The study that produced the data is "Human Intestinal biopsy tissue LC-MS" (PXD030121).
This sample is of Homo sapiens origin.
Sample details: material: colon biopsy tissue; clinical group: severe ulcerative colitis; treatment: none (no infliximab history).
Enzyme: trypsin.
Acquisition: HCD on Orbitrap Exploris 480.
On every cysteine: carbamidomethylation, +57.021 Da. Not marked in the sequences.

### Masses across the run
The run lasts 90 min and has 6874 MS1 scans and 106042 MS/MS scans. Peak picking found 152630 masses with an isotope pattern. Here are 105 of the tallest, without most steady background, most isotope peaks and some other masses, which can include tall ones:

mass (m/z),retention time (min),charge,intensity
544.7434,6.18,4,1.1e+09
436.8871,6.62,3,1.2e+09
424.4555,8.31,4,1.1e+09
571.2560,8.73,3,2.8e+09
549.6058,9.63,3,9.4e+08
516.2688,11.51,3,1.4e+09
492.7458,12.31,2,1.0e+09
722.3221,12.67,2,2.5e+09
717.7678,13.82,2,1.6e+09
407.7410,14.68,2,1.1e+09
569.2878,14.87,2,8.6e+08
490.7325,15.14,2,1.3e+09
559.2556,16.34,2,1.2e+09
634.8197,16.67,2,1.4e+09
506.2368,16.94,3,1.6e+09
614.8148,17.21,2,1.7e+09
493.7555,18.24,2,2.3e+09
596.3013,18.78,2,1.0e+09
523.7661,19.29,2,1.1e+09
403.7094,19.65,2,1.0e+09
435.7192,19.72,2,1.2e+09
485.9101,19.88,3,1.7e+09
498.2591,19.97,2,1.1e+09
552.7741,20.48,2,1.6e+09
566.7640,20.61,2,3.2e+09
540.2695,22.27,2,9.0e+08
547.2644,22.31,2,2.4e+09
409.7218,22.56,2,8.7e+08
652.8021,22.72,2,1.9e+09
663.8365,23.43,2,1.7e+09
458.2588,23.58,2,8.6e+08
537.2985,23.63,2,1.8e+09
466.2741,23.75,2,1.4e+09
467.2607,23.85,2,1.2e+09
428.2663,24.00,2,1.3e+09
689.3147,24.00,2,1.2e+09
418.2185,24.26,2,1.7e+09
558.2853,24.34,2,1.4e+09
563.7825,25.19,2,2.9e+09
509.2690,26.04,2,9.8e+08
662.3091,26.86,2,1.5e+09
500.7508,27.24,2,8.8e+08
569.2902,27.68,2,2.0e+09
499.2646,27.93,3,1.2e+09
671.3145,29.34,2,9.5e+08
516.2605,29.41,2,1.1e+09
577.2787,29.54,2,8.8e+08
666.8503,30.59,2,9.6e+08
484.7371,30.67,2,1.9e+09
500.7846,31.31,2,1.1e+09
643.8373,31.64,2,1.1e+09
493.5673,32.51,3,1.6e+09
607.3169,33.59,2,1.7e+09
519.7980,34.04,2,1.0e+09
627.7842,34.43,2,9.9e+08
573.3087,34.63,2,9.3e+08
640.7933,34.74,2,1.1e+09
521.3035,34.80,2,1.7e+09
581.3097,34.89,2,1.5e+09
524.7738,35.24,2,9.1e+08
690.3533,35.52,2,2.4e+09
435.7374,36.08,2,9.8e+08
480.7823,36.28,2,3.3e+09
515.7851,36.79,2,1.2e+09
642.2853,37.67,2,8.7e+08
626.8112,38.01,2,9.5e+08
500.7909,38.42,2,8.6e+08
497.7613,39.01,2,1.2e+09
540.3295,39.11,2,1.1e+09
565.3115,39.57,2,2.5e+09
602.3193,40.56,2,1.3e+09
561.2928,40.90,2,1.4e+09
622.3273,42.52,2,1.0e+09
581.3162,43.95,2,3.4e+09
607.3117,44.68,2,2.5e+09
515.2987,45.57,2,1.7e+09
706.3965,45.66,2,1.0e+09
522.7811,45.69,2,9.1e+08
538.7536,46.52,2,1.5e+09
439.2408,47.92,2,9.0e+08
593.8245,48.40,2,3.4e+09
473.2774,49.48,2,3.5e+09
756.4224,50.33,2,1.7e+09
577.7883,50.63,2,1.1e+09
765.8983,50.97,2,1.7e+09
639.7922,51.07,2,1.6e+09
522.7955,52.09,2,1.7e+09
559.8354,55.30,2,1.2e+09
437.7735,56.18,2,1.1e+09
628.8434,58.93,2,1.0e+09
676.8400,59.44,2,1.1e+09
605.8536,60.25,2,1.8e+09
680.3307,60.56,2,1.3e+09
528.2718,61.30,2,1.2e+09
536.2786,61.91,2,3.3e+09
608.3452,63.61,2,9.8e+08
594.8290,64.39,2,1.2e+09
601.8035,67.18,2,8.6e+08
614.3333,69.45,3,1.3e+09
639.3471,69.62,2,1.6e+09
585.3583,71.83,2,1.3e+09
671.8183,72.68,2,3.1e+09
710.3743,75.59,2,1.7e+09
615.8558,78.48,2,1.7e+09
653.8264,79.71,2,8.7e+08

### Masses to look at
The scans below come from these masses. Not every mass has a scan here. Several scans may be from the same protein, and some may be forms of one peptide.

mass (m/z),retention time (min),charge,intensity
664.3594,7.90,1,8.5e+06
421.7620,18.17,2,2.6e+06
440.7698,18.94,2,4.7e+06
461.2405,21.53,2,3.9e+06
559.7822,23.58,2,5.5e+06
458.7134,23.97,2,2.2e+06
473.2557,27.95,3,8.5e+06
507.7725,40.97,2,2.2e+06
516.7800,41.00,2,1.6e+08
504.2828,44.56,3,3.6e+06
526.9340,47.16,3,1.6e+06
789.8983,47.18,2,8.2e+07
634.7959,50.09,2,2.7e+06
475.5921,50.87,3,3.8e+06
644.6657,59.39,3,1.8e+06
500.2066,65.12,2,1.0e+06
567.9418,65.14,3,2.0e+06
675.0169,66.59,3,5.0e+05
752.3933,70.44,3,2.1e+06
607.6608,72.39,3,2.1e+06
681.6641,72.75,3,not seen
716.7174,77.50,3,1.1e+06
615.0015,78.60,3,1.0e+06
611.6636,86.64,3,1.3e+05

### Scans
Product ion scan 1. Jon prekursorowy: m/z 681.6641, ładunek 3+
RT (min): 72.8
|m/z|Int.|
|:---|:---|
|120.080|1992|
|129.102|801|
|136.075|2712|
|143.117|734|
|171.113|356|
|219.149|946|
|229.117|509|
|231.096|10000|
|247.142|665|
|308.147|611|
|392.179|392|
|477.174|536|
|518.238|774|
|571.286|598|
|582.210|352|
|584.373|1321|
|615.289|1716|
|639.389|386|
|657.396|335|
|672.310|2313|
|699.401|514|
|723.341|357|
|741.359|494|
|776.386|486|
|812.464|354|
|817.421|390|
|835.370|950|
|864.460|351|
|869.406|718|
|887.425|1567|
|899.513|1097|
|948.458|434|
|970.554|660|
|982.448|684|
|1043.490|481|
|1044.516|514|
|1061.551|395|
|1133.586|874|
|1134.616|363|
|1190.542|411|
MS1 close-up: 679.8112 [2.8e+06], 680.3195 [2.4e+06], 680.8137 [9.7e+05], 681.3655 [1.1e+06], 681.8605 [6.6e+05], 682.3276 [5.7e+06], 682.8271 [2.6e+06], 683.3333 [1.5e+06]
Top hit: FGMTPSK[+43.0058]GVLFYGPPGCGK - 30% / [+43.0058]-FGMTPSKGVLFYGPPGCGK - 10%
The fragments leave the site open.
Fragment assignments (first sequence):
120.080: Imm-F
129.102: y1-H2O
136.075: Imm-Y
308.147: y6++
518.238: y5
615.289: y6
672.310: y7
835.370: y8
948.458: b9
982.448: y9
1044.516: b10-NH3
1061.551: b10

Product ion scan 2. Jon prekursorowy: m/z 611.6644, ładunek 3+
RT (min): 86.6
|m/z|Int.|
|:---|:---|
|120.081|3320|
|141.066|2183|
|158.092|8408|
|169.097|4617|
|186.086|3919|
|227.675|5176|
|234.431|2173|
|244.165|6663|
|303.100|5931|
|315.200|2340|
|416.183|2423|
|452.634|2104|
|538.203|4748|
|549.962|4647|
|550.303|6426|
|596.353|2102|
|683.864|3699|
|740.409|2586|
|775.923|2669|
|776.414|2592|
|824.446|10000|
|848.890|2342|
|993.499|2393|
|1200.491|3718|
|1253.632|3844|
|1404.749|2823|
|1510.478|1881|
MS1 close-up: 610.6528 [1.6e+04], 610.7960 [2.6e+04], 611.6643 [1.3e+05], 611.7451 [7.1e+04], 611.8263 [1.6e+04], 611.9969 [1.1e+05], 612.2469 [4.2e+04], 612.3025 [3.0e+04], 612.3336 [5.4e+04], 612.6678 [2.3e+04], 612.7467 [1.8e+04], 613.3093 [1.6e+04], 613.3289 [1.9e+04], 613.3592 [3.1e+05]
Top hit: NAPAIIFIDELDAIAPK, carrying a sodium ion in place of a proton (+21.982 Da) at an undetermined site - 90%
Fragment assignments:
120.081: Imm-F
158.092: a2
169.097: internal AP
186.086: b2
244.165: y2
315.200: y3
683.864: y12++
740.409: y13++
775.923: y14++
824.446: y15++
993.499: y9
1253.632: y11

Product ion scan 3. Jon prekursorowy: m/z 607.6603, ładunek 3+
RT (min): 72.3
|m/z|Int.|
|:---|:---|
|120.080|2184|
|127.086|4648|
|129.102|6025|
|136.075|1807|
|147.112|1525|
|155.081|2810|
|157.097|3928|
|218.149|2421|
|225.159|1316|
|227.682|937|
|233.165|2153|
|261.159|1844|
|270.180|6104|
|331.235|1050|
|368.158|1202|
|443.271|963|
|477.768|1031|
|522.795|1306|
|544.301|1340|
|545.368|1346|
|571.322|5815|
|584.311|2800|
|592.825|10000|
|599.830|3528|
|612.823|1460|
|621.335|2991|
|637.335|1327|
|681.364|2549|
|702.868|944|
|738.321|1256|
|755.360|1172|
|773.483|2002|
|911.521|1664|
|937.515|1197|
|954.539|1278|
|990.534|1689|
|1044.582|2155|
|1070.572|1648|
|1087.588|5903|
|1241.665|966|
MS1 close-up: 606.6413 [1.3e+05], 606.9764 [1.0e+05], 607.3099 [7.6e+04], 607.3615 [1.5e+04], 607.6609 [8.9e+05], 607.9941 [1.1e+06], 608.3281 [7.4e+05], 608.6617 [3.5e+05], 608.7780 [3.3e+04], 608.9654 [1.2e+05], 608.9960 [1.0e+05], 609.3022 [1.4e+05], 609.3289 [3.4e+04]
Top hit: GVLFYGPPGCGK[+43.0058]TLLAK - 75%
Fragment assignments:
120.080: Imm-F
127.086: internal GP-CO
129.102: a2
136.075: Imm-Y
147.112: y1
155.081: internal GP
157.097: b2
218.149: y2
233.165: internal LF-CO
261.159: internal LF
270.180: b3
331.235: y3
368.158: internal FYG
544.301: y10++
545.368: y5
584.311: y11-NH3++
592.825: y11++
612.823: y12-NH3++
621.335: y12++
637.335: b6
702.868: y13++
773.483: y7
990.534: y9
1070.572: y10-NH3
1087.588: y10
1241.665: y12

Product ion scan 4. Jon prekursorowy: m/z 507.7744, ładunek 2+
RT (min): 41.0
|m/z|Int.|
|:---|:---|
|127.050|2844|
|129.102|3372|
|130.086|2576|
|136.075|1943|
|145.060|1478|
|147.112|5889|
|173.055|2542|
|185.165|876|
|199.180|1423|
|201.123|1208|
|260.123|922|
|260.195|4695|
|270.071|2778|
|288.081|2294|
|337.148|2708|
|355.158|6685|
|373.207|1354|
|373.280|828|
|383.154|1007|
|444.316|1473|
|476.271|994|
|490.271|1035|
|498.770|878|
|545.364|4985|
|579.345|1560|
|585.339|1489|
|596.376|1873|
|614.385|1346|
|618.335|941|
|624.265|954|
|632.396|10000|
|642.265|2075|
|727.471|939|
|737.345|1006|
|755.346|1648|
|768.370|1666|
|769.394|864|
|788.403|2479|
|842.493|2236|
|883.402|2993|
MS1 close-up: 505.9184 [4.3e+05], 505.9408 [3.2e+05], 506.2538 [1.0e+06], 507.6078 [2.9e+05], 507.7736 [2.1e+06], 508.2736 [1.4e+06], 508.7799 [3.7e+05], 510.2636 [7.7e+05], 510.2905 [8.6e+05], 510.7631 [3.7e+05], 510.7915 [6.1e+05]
Top hit: GDDLS[-18.0106]TAILK - 45% / GDD[-18.0106]LSTAILK - 25% / GDDLST[-18.0106]AILK - 5%
The fragments leave the site open.
Fragment assignments (first sequence):
129.102: y1-H2O
130.086: y1-NH3
145.060: a2
147.112: y1
173.055: b2
260.195: y2
270.071: b3-H2O
288.081: b3
373.280: y3
383.154: b4-H2O
444.316: y4
498.770: precursor-H2O++
545.364: y5
596.376: y6-H2O
614.385: y6
624.265: b7-H2O
642.265: b7
727.471: y7
737.345: b8-H2O
755.346: b8
842.493: y8

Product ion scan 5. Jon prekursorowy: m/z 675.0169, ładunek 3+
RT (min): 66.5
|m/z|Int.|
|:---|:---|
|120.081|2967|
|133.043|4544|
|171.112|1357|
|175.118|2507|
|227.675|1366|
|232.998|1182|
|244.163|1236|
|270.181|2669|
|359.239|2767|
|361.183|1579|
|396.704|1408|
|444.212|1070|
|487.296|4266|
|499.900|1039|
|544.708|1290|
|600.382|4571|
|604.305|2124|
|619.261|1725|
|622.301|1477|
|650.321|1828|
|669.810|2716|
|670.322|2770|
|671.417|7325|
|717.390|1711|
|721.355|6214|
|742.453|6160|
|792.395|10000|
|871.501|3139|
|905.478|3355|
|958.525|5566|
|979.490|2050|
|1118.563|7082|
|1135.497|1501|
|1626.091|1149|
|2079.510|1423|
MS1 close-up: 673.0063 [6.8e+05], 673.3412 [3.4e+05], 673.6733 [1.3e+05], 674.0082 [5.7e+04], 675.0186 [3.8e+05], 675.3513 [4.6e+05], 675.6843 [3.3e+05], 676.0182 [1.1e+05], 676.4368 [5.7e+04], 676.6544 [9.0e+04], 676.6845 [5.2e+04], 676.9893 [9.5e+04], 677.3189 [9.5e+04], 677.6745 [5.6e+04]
Top hit: GHVGADLAALCSEAALQAIR - 99%
Fragment assignments:
133.043: Imm-C(cam)
175.118: y1
359.239: y3
361.183: b8++
396.704: b9++
487.296: y4
600.382: y5
650.321: b7
671.417: y6
721.355: b8
742.453: y7
792.395: b9
871.501: y8
905.478: b10
958.525: y9
1118.563: y10

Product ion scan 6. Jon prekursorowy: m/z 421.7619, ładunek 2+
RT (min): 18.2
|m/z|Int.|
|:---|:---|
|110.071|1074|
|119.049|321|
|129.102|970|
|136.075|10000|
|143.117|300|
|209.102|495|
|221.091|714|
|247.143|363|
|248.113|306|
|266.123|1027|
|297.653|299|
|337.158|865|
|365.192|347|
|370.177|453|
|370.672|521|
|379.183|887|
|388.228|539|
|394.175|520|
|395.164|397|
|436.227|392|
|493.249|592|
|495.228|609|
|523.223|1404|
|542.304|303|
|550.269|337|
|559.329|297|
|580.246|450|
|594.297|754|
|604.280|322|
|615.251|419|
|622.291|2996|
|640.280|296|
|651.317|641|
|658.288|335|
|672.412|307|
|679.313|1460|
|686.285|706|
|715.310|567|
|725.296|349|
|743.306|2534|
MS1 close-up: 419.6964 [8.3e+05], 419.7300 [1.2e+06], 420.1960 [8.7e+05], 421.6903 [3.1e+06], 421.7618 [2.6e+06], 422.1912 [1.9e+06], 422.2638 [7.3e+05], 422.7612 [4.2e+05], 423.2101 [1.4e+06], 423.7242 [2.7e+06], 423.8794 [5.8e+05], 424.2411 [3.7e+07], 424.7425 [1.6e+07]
Top hit: VAIK[+43.0058]VGGR - 40%
Fragment assignments:
143.117: a2
388.228: y4
542.304: y5-NH3
559.329: y5
672.412: y6

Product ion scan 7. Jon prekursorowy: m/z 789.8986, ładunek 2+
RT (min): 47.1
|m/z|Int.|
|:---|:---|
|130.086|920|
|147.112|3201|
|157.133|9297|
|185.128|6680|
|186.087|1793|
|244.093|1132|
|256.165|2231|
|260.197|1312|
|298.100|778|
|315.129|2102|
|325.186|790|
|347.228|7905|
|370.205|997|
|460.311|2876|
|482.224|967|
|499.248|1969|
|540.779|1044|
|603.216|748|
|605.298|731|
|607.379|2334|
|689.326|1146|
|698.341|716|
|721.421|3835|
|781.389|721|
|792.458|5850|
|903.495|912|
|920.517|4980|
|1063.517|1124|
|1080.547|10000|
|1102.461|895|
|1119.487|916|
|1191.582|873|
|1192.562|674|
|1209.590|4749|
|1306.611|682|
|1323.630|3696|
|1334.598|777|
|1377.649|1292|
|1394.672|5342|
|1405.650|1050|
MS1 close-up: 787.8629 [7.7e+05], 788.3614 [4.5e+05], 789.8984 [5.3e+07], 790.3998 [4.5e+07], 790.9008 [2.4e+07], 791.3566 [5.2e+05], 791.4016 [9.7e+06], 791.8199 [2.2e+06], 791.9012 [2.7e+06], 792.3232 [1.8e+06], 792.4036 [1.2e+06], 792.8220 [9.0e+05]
Top hit: AIANECQANFISIK - 99%
Fragment assignments:
130.086: y1-NH3
147.112: y1
157.133: a2
185.128: b2
186.087: internal AN
244.093: internal NE
256.165: b3
260.197: y2
315.129: internal ANE
347.228: y3
370.205: b4
460.311: y4
482.224: b5-NH3
499.248: b5
540.779: y9++
605.298: y10++
607.379: y5
689.326: y12-NH3++
721.421: y6
781.389: precursor-NH3++
792.458: y7
903.495: y8-NH3
920.517: y8
1063.517: y9-NH3
1080.547: y9
1102.461: b10-NH3
1119.487: b10
1191.582: y10-H2O
1192.562: y10-NH3
1209.590: y10
1306.611: y11-NH3
1323.630: y11
1377.649: y12-NH3
1394.672: y12

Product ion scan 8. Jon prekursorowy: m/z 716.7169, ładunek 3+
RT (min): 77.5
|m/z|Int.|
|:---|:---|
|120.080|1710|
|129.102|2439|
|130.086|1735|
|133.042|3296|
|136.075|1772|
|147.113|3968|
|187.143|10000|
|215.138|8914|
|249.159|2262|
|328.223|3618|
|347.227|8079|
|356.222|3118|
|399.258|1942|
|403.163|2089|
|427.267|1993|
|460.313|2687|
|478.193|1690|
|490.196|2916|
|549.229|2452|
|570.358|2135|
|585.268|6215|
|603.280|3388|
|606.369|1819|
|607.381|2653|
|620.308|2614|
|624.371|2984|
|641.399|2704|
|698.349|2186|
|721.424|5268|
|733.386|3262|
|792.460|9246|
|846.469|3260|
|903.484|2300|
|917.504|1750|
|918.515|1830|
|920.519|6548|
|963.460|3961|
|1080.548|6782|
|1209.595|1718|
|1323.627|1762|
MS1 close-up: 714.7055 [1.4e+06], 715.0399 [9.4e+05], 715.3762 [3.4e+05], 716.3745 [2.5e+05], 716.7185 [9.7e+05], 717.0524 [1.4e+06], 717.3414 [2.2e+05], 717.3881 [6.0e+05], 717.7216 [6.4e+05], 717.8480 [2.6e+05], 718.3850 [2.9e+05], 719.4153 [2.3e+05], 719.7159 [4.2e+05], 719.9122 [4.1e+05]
Compared with scan 7, this peptide measures about 569.35 Da heavier. Recurring here: that scan's y4, y5, y6, y7, y8, y9, y10 and y11.
Top hit: TLLAK[+43.0058]AIANECQANFISIK - 90%
Fragment assignments:
120.080: Imm-F
129.102: y1-H2O
130.086: y1-NH3
133.042: Imm-C(cam)
147.113: y1
187.143: a2
215.138: b2
328.223: b3
347.227: y3
399.258: b4
427.267: internal LAK[+43.0058]A
460.313: y4
570.358: b5
607.381: y5
624.371: b6-NH3
641.399: b6
721.424: y6
792.460: y7
903.484: y8-NH3
920.519: y8
1080.548: y9
1209.595: y10
1323.627: y11

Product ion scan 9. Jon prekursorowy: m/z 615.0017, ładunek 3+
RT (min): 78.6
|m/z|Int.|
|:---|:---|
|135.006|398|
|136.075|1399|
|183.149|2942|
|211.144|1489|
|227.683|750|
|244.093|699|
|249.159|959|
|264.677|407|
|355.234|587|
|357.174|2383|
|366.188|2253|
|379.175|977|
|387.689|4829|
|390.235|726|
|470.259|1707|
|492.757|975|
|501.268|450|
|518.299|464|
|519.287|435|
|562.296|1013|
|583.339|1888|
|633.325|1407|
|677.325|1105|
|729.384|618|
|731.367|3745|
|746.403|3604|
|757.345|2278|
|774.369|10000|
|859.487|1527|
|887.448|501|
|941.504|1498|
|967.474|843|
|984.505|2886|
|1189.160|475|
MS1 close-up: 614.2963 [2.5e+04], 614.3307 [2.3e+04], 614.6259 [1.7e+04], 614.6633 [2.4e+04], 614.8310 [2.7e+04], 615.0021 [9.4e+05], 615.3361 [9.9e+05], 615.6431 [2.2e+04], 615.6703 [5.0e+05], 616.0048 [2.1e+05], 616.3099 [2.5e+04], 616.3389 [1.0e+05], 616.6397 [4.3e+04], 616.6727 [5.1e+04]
Top hit: LDQLIYIPLPDEK[+43.0058]SR - 90%
Fragment assignments:
136.075: Imm-Y
183.149: internal IP-CO
211.144: internal IP
244.093: internal DQ
355.234: internal QLI
357.174: b3
379.175: y6-NH3++
387.689: y6++
390.235: internal LIY
470.259: b4
492.757: y8++
562.296: y4
583.339: b5
677.325: y5
729.384: b6-NH3
746.403: b6
757.345: y6-NH3
774.369: y6
859.487: b7
887.448: y7
967.474: y8-NH3
984.505: y8

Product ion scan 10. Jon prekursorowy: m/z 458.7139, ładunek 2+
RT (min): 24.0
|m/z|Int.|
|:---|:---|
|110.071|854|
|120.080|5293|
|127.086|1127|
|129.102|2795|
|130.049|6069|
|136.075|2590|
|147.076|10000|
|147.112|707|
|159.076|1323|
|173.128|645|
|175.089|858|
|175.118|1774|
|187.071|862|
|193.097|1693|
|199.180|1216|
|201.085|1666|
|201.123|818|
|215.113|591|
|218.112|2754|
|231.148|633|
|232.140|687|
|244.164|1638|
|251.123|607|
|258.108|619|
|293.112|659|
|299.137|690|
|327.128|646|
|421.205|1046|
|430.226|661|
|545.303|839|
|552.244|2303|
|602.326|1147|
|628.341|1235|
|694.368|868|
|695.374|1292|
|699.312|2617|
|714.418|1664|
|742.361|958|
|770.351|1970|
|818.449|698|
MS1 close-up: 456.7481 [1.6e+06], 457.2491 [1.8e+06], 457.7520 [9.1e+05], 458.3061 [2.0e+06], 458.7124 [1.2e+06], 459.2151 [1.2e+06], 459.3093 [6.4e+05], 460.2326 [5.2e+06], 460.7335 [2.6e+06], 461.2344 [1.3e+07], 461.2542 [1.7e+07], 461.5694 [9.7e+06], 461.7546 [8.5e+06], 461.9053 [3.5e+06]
Top hit: KYEMFAQ - 95%
Fragment assignments:
120.080: Imm-F
130.049: y1-NH3
136.075: Imm-Y
147.076: y1
201.085: y2-NH3
218.112: y2
293.112: internal YE
421.205: b3
552.244: b4
699.312: b5
770.351: b6

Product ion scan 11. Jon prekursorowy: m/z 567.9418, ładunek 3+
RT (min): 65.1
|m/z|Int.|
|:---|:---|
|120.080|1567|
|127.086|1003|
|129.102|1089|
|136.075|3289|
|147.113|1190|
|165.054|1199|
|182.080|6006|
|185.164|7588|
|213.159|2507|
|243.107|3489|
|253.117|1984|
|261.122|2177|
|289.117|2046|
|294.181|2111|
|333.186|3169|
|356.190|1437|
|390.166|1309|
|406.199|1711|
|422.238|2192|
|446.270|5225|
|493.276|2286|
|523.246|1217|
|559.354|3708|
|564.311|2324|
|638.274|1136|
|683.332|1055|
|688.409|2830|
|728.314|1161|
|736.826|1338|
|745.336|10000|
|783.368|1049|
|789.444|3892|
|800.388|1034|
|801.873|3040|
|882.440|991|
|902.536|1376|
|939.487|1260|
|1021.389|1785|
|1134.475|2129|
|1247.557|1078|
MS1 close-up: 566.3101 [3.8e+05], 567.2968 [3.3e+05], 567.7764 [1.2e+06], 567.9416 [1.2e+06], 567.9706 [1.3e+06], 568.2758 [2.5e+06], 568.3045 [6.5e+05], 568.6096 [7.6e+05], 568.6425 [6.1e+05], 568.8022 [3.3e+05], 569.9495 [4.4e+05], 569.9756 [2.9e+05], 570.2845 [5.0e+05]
Top hit: VINQILTEMDGMSTK + a sodium ion in place of a proton (+21.982 Da) (site open) - 90%
Fragment assignments:
129.102: y1-H2O
147.113: y1
185.164: a2
213.159: b2
356.190: internal INQ
523.246: y5
638.274: y6
736.826: y13-NH3++
745.336: y13++
801.873: y14++
1021.389: y9
1134.475: y10
1247.557: y11

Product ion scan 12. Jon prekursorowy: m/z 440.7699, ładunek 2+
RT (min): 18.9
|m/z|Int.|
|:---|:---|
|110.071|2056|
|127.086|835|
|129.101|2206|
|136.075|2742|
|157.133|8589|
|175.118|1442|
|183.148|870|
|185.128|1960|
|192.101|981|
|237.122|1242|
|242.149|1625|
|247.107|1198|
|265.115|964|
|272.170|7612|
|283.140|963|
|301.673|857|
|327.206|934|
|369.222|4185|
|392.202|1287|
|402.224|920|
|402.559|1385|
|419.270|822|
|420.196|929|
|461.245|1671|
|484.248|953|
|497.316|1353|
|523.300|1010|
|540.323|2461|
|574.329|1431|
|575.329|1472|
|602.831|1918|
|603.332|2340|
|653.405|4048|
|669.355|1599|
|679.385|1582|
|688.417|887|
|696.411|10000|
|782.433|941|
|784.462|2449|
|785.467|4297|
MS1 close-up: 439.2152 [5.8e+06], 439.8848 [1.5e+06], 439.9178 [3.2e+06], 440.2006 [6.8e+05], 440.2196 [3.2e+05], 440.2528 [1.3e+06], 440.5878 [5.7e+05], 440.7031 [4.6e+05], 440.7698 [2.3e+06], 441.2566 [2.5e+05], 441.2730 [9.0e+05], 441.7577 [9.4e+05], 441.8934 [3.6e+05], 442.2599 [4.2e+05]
Top hit: AIGVK[+43.0058]PPR - 90%
Fragment assignments:
157.133: a2
175.118: y1
185.128: b2
242.149: b3
272.170: y2
369.222: y3
523.300: y4-NH3
540.323: y4
679.385: y6-NH3
688.417: b7-H2O
696.411: y6

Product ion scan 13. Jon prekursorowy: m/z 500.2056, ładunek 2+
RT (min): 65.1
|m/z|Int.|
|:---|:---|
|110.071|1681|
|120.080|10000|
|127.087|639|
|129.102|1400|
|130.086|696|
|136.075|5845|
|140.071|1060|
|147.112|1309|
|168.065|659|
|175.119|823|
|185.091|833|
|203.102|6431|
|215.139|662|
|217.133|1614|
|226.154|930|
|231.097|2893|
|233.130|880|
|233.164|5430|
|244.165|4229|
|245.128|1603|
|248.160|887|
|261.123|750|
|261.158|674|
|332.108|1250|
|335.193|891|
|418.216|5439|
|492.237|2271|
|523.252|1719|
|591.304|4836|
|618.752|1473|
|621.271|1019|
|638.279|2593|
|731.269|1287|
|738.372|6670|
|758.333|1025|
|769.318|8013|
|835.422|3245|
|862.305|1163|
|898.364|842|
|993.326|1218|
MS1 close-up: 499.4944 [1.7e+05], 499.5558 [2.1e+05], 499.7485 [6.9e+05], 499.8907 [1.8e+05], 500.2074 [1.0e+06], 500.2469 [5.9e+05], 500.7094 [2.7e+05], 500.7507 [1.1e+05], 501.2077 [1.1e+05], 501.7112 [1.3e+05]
Compared with scan 11, this peptide measures about 702.41 Da lighter. The two peak together, so the shorter may have broken off the longer in the ion source. Shared peaks include that scan's y1, y5 and y6.
Top hit: TEMDGMSTK - 99%
Fragment assignments:
129.102: y1-H2O
130.086: y1-NH3
147.112: y1
203.102: a2
231.097: b2
248.160: y2
335.193: y3
523.252: y5
638.279: y6
769.318: y7
898.364: y8

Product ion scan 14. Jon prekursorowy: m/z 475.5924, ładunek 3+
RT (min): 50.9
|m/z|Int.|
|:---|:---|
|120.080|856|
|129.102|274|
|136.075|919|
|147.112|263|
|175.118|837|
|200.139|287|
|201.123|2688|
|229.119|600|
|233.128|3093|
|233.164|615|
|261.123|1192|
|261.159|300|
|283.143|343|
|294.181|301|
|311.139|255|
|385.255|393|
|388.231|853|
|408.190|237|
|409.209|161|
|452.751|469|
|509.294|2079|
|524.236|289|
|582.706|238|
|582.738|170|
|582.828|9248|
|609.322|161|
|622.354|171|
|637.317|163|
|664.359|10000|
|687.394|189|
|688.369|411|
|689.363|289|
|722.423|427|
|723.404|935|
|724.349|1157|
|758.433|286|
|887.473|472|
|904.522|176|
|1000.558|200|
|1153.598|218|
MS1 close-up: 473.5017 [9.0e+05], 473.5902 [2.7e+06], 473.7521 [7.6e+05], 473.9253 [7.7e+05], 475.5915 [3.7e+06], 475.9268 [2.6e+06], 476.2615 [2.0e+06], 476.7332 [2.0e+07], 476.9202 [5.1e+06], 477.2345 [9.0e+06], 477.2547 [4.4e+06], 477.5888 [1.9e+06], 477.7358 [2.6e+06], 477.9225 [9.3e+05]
Top hit: PYFLEAYRPIR - 99%
Fragment assignments:
120.080: Imm-F
136.075: Imm-Y
175.118: y1
233.128: a2
233.164: internal FL-CO
261.123: b2
261.159: internal FL
283.143: internal YF-CO
311.139: internal YF
385.255: y3
388.231: y6++
408.190: b3
452.751: y7++
509.294: y8++
582.828: y9++
664.359: y10++
687.394: y5-NH3
758.433: y6-NH3
887.473: y7-NH3
1000.558: y8-NH3

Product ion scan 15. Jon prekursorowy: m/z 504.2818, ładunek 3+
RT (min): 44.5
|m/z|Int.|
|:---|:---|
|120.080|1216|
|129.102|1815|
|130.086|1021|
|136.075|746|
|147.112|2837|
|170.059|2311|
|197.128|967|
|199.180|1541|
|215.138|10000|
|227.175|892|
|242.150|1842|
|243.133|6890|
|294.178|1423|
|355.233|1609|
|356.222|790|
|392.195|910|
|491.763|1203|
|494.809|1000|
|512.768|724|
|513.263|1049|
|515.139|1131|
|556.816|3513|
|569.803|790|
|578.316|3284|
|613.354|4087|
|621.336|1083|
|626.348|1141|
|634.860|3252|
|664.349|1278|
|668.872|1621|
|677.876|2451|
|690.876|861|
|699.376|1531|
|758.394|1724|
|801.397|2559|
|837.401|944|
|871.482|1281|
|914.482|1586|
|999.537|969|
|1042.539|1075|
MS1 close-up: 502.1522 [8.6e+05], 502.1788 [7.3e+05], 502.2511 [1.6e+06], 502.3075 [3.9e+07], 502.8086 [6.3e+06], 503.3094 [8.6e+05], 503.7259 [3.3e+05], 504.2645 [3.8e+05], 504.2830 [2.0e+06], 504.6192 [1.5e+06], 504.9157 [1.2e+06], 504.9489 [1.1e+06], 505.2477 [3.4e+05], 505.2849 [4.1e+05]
Top hit: LEILQIHTK[+43.0058]NMK - 70%
Fragment assignments:
129.102: y1-H2O
130.086: y1-NH3
147.112: y1
199.180: internal IL-CO
215.138: a2
227.175: internal IL
242.150: internal LQ
243.133: b2
355.233: internal ILQ
356.222: b3
392.195: y3
512.768: y8-H2O++
513.263: y8-NH3++
569.803: y9-NH3++
578.316: y9++
626.348: y10-NH3++
634.860: y10++
664.349: y5
690.876: y11-NH3++
699.376: y11++
801.397: y6
914.482: y7
1042.539: y8

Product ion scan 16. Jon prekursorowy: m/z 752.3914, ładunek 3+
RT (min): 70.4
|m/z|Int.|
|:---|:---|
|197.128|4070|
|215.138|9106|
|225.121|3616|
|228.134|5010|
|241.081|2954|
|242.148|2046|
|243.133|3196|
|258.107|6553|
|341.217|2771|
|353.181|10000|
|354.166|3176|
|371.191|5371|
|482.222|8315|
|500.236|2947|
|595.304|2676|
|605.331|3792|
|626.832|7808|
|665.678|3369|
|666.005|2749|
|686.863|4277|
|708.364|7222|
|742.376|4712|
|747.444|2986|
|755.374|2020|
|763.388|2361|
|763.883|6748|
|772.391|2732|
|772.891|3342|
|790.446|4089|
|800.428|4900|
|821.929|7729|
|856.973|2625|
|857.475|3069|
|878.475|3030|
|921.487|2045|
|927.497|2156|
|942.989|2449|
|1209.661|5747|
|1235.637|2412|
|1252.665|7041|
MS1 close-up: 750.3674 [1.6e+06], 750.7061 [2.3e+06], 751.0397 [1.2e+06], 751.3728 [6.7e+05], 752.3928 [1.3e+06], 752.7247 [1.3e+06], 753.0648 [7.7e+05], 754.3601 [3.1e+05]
Top hit: ELQELVQYPVEHPDK[+43.0058]FLK - 50% / ELQELVQYPVEHPDKFLK[+43.0058] - 35%
The fragments leave the site open.
Fragment assignments (first sequence):
197.128: internal PV
215.138: a2
225.121: b2-H2O
228.134: internal VQ
242.148: internal LQ
243.133: b2
258.107: internal QE
341.217: internal LVQ
353.181: b3-H2O
354.166: b3-NH3
371.191: b3
482.222: b4-H2O
500.236: b4
595.304: b5-H2O
626.832: y10++
708.364: y11++
763.388: y12-H2O++
763.883: y12-NH3++
772.391: y12++
772.891: b13-H2O++
790.446: y6
821.929: y13++
878.475: y14++
927.497: y7
942.989: y15++
1235.637: y10-NH3
1252.665: y10

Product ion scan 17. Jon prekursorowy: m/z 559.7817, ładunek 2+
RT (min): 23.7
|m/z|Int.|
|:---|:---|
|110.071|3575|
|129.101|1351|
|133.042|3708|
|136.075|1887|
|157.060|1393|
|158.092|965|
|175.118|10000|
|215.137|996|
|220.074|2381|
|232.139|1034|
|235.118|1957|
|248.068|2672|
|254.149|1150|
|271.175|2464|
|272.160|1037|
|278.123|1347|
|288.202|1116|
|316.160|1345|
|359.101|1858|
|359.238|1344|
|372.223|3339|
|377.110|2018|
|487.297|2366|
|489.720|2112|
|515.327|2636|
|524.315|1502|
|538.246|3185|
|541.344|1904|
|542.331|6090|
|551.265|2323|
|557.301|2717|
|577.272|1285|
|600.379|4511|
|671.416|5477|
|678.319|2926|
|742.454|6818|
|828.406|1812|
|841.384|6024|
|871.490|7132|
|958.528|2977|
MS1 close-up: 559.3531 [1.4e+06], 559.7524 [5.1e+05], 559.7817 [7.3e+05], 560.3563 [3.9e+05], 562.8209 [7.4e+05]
Against scan 5, the neutral mass is about 904.48 Da lighter. Recurring here: that scan's y1, y3, y4, y5, y6, y7, y8 and y9.
Top hit: CSEAALQAIR - 99%
Fragment assignments:
133.042: a1
158.092: y1-NH3
175.118: y1
220.074: a2
248.068: b2
271.175: y2-NH3
288.202: y2
359.101: b3-H2O
359.238: y3
377.110: b3
487.297: y4
551.265: precursor-NH3++
600.379: y5
671.416: y6
742.454: y7
871.490: y8
958.528: y9

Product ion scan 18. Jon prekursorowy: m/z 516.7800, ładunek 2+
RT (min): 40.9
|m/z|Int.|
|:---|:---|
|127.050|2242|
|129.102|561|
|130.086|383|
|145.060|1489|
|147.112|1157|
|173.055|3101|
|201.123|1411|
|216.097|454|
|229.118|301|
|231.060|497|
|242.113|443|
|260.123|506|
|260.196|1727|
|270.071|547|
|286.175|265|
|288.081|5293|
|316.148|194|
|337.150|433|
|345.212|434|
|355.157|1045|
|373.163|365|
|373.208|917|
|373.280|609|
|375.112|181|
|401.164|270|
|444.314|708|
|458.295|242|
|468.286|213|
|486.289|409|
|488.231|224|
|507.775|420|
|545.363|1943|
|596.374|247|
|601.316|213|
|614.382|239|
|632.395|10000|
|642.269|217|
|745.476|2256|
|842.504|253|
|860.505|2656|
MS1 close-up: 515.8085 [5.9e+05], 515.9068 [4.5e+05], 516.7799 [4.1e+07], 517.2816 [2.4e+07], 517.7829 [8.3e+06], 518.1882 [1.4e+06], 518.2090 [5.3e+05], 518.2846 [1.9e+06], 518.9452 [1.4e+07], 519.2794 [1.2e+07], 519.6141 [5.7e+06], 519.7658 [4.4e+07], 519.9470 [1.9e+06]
Top hit: GDDLSTAILK - 99%
Fragment assignments:
129.102: y1-H2O
130.086: y1-NH3
145.060: a2
147.112: y1
173.055: b2
201.123: internal LS
229.118: internal DL
231.060: internal DD
242.113: internal STA-H2O
260.123: internal STA
260.196: y2
270.071: b3-H2O
286.175: internal TAI
288.081: b3
316.148: internal DLS
373.208: internal LSTA
373.280: y3
401.164: b4
444.314: y4
507.775: precursor-H2O++
545.363: y5
614.382: y6-H2O
632.395: y6
642.269: b7-H2O
745.476: y7
860.505: y8

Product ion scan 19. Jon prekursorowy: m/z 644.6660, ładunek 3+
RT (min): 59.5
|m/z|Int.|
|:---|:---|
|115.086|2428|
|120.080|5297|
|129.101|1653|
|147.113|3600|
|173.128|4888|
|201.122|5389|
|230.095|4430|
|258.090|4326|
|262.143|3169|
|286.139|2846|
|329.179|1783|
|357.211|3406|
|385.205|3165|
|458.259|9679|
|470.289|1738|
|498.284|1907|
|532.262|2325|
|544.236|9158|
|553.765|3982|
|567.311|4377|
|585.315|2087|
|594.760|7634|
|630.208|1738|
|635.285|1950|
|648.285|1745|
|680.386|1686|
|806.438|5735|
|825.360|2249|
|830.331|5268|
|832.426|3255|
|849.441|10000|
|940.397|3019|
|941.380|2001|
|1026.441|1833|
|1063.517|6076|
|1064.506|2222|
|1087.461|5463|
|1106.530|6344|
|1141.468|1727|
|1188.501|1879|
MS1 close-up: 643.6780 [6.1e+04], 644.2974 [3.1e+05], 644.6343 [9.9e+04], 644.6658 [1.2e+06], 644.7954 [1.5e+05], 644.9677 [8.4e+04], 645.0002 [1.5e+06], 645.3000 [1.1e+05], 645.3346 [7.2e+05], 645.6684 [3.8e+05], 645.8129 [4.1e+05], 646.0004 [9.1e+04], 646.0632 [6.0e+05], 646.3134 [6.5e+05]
Top hit: LGDVISIQPCPDVK[+43.0058]YGK - 40%
Fragment assignments:
129.101: y1-H2O
147.113: y1
286.139: b3
329.179: internal SIQ
357.211: a4
385.205: b4
498.284: b5
553.765: y9++
567.311: b6-H2O
585.315: b6
680.386: b7-H2O
832.426: y7-NH3
849.441: y7
1106.530: y9

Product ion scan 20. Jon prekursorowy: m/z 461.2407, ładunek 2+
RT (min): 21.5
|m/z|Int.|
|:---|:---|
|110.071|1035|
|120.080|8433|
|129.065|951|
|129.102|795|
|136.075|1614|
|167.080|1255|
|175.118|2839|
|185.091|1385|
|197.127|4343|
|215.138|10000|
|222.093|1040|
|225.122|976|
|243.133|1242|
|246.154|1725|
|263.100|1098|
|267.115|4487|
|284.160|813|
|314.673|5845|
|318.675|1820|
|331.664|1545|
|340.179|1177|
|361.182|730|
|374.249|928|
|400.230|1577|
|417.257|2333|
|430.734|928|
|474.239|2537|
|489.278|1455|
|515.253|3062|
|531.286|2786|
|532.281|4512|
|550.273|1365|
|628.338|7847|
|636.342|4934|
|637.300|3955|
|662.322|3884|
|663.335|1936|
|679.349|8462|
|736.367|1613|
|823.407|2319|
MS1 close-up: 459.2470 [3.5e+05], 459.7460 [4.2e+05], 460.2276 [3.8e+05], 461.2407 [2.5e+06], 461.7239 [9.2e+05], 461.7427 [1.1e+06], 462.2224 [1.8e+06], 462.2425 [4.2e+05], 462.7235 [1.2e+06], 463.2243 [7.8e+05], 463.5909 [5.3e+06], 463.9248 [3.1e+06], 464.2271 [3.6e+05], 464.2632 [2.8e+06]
Top hit: EIFDK[+43.0058]AR - 90%
Fragment assignments:
120.080: Imm-F
175.118: y1
215.138: a2
225.122: b2-H2O
243.133: b2
246.154: y2
263.100: internal FD
331.664: y5-NH3++
340.179: y5++
400.230: y3-NH3
417.257: y3
515.253: y4-NH3
532.281: y4
662.322: y5-NH3
679.349: y5

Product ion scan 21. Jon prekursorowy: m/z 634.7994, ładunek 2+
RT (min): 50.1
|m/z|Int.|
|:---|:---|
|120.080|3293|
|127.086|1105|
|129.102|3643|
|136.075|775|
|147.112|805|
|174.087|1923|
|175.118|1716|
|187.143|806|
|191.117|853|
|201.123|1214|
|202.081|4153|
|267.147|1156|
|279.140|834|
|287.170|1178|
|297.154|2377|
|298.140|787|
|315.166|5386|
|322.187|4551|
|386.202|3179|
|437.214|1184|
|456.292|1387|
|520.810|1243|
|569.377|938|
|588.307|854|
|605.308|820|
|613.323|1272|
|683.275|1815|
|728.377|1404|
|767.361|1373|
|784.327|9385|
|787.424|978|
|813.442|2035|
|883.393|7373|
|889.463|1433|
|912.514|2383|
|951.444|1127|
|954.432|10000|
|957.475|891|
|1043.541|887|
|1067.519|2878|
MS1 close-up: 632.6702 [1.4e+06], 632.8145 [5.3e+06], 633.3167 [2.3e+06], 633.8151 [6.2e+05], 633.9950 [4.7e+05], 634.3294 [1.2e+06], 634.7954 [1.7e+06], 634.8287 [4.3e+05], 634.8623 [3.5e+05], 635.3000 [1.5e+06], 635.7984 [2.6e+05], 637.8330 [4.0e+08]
Top hit: NSLAVTMDDFR - 99%
Fragment assignments:
120.080: Imm-F
174.087: a2
175.118: y1
201.123: internal SL
202.081: b2
287.170: a3
297.154: b3-H2O
298.140: b3-NH3
315.166: b3
322.187: y2
386.202: b4
437.214: y3
683.275: y5
784.327: y6
883.393: y7
954.432: y8
1067.519: y9

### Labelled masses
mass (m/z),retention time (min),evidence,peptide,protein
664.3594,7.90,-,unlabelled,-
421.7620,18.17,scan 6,VAIK[+43.0058]VGGR (only a guess),"FSCN1, if the peptide is right"
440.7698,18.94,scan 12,AIGVK[+43.0058]PPR,VCP
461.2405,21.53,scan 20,EIFDK[+43.0058]AR,VCP
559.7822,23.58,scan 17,CSEAALQAIR,VCP
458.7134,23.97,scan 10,KYEMFAQ,VCP
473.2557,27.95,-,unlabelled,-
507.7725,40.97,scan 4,GDDLS[-18.0106]TAILK (only a guess),"VCP, if the peptide is right"
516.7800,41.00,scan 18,GDDLSTAILK,VCP
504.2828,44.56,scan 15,LEILQIHTK[+43.0058]NMK (uncertain),"VCP, if the peptide is right"
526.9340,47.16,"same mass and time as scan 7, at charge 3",AIANECQANFISIK,VCP
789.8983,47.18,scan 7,AIANECQANFISIK,VCP
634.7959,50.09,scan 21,NSLAVTMDDFR,VCP
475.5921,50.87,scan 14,PYFLEAYRPIR,VCP
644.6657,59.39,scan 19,LGDVISIQPCPDVK[+43.0058]YGK (only a guess),"VCP, if the peptide is right"
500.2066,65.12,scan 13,TEMDGMSTK,VCP
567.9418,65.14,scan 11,"VINQILTEMDGMSTK, carrying a sodium ion in place of a proton (+21.982 Da) at an undetermined site",VCP
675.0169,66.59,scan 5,GHVGADLAALCSEAALQAIR,VCP
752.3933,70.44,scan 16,ELQELVQYPVEHPDK[+43.0058]FLK (site uncertain),VCP
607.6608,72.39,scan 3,GVLFYGPPGCGK[+43.0058]TLLAK (uncertain),"VCP, if the peptide is right"
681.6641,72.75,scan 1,FGMTPSK[+43.0058]GVLFYGPPGCGK (only a guess),"VCP, if the peptide is right"
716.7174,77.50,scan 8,TLLAK[+43.0058]AIANECQANFISIK,VCP
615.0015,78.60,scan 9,LDQLIYIPLPDEK[+43.0058]SR,VCP
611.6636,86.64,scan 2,"NAPAIIFIDELDAIAPK and a sodium ion in place of a proton (+21.982 Da), position not fixed by the fragments",VCP

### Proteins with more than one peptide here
- Scans 2, 5, 7, 8, 9, 10, 11, 12, 13, 14, 16, 17, 18, 20 and 21: 15 peptides of Transitional endoplasmic reticulum ATPase (VCP, P55072). These scans cover residues 9-18, 137-147, 232-239, 296-312, 405-424, 443-453, 488-505, 525-543, 561-567, 600-614, 639-653 and 754-760 of its 806 residues. Scans 1, 3, 4, 15 and 19 may belong here too.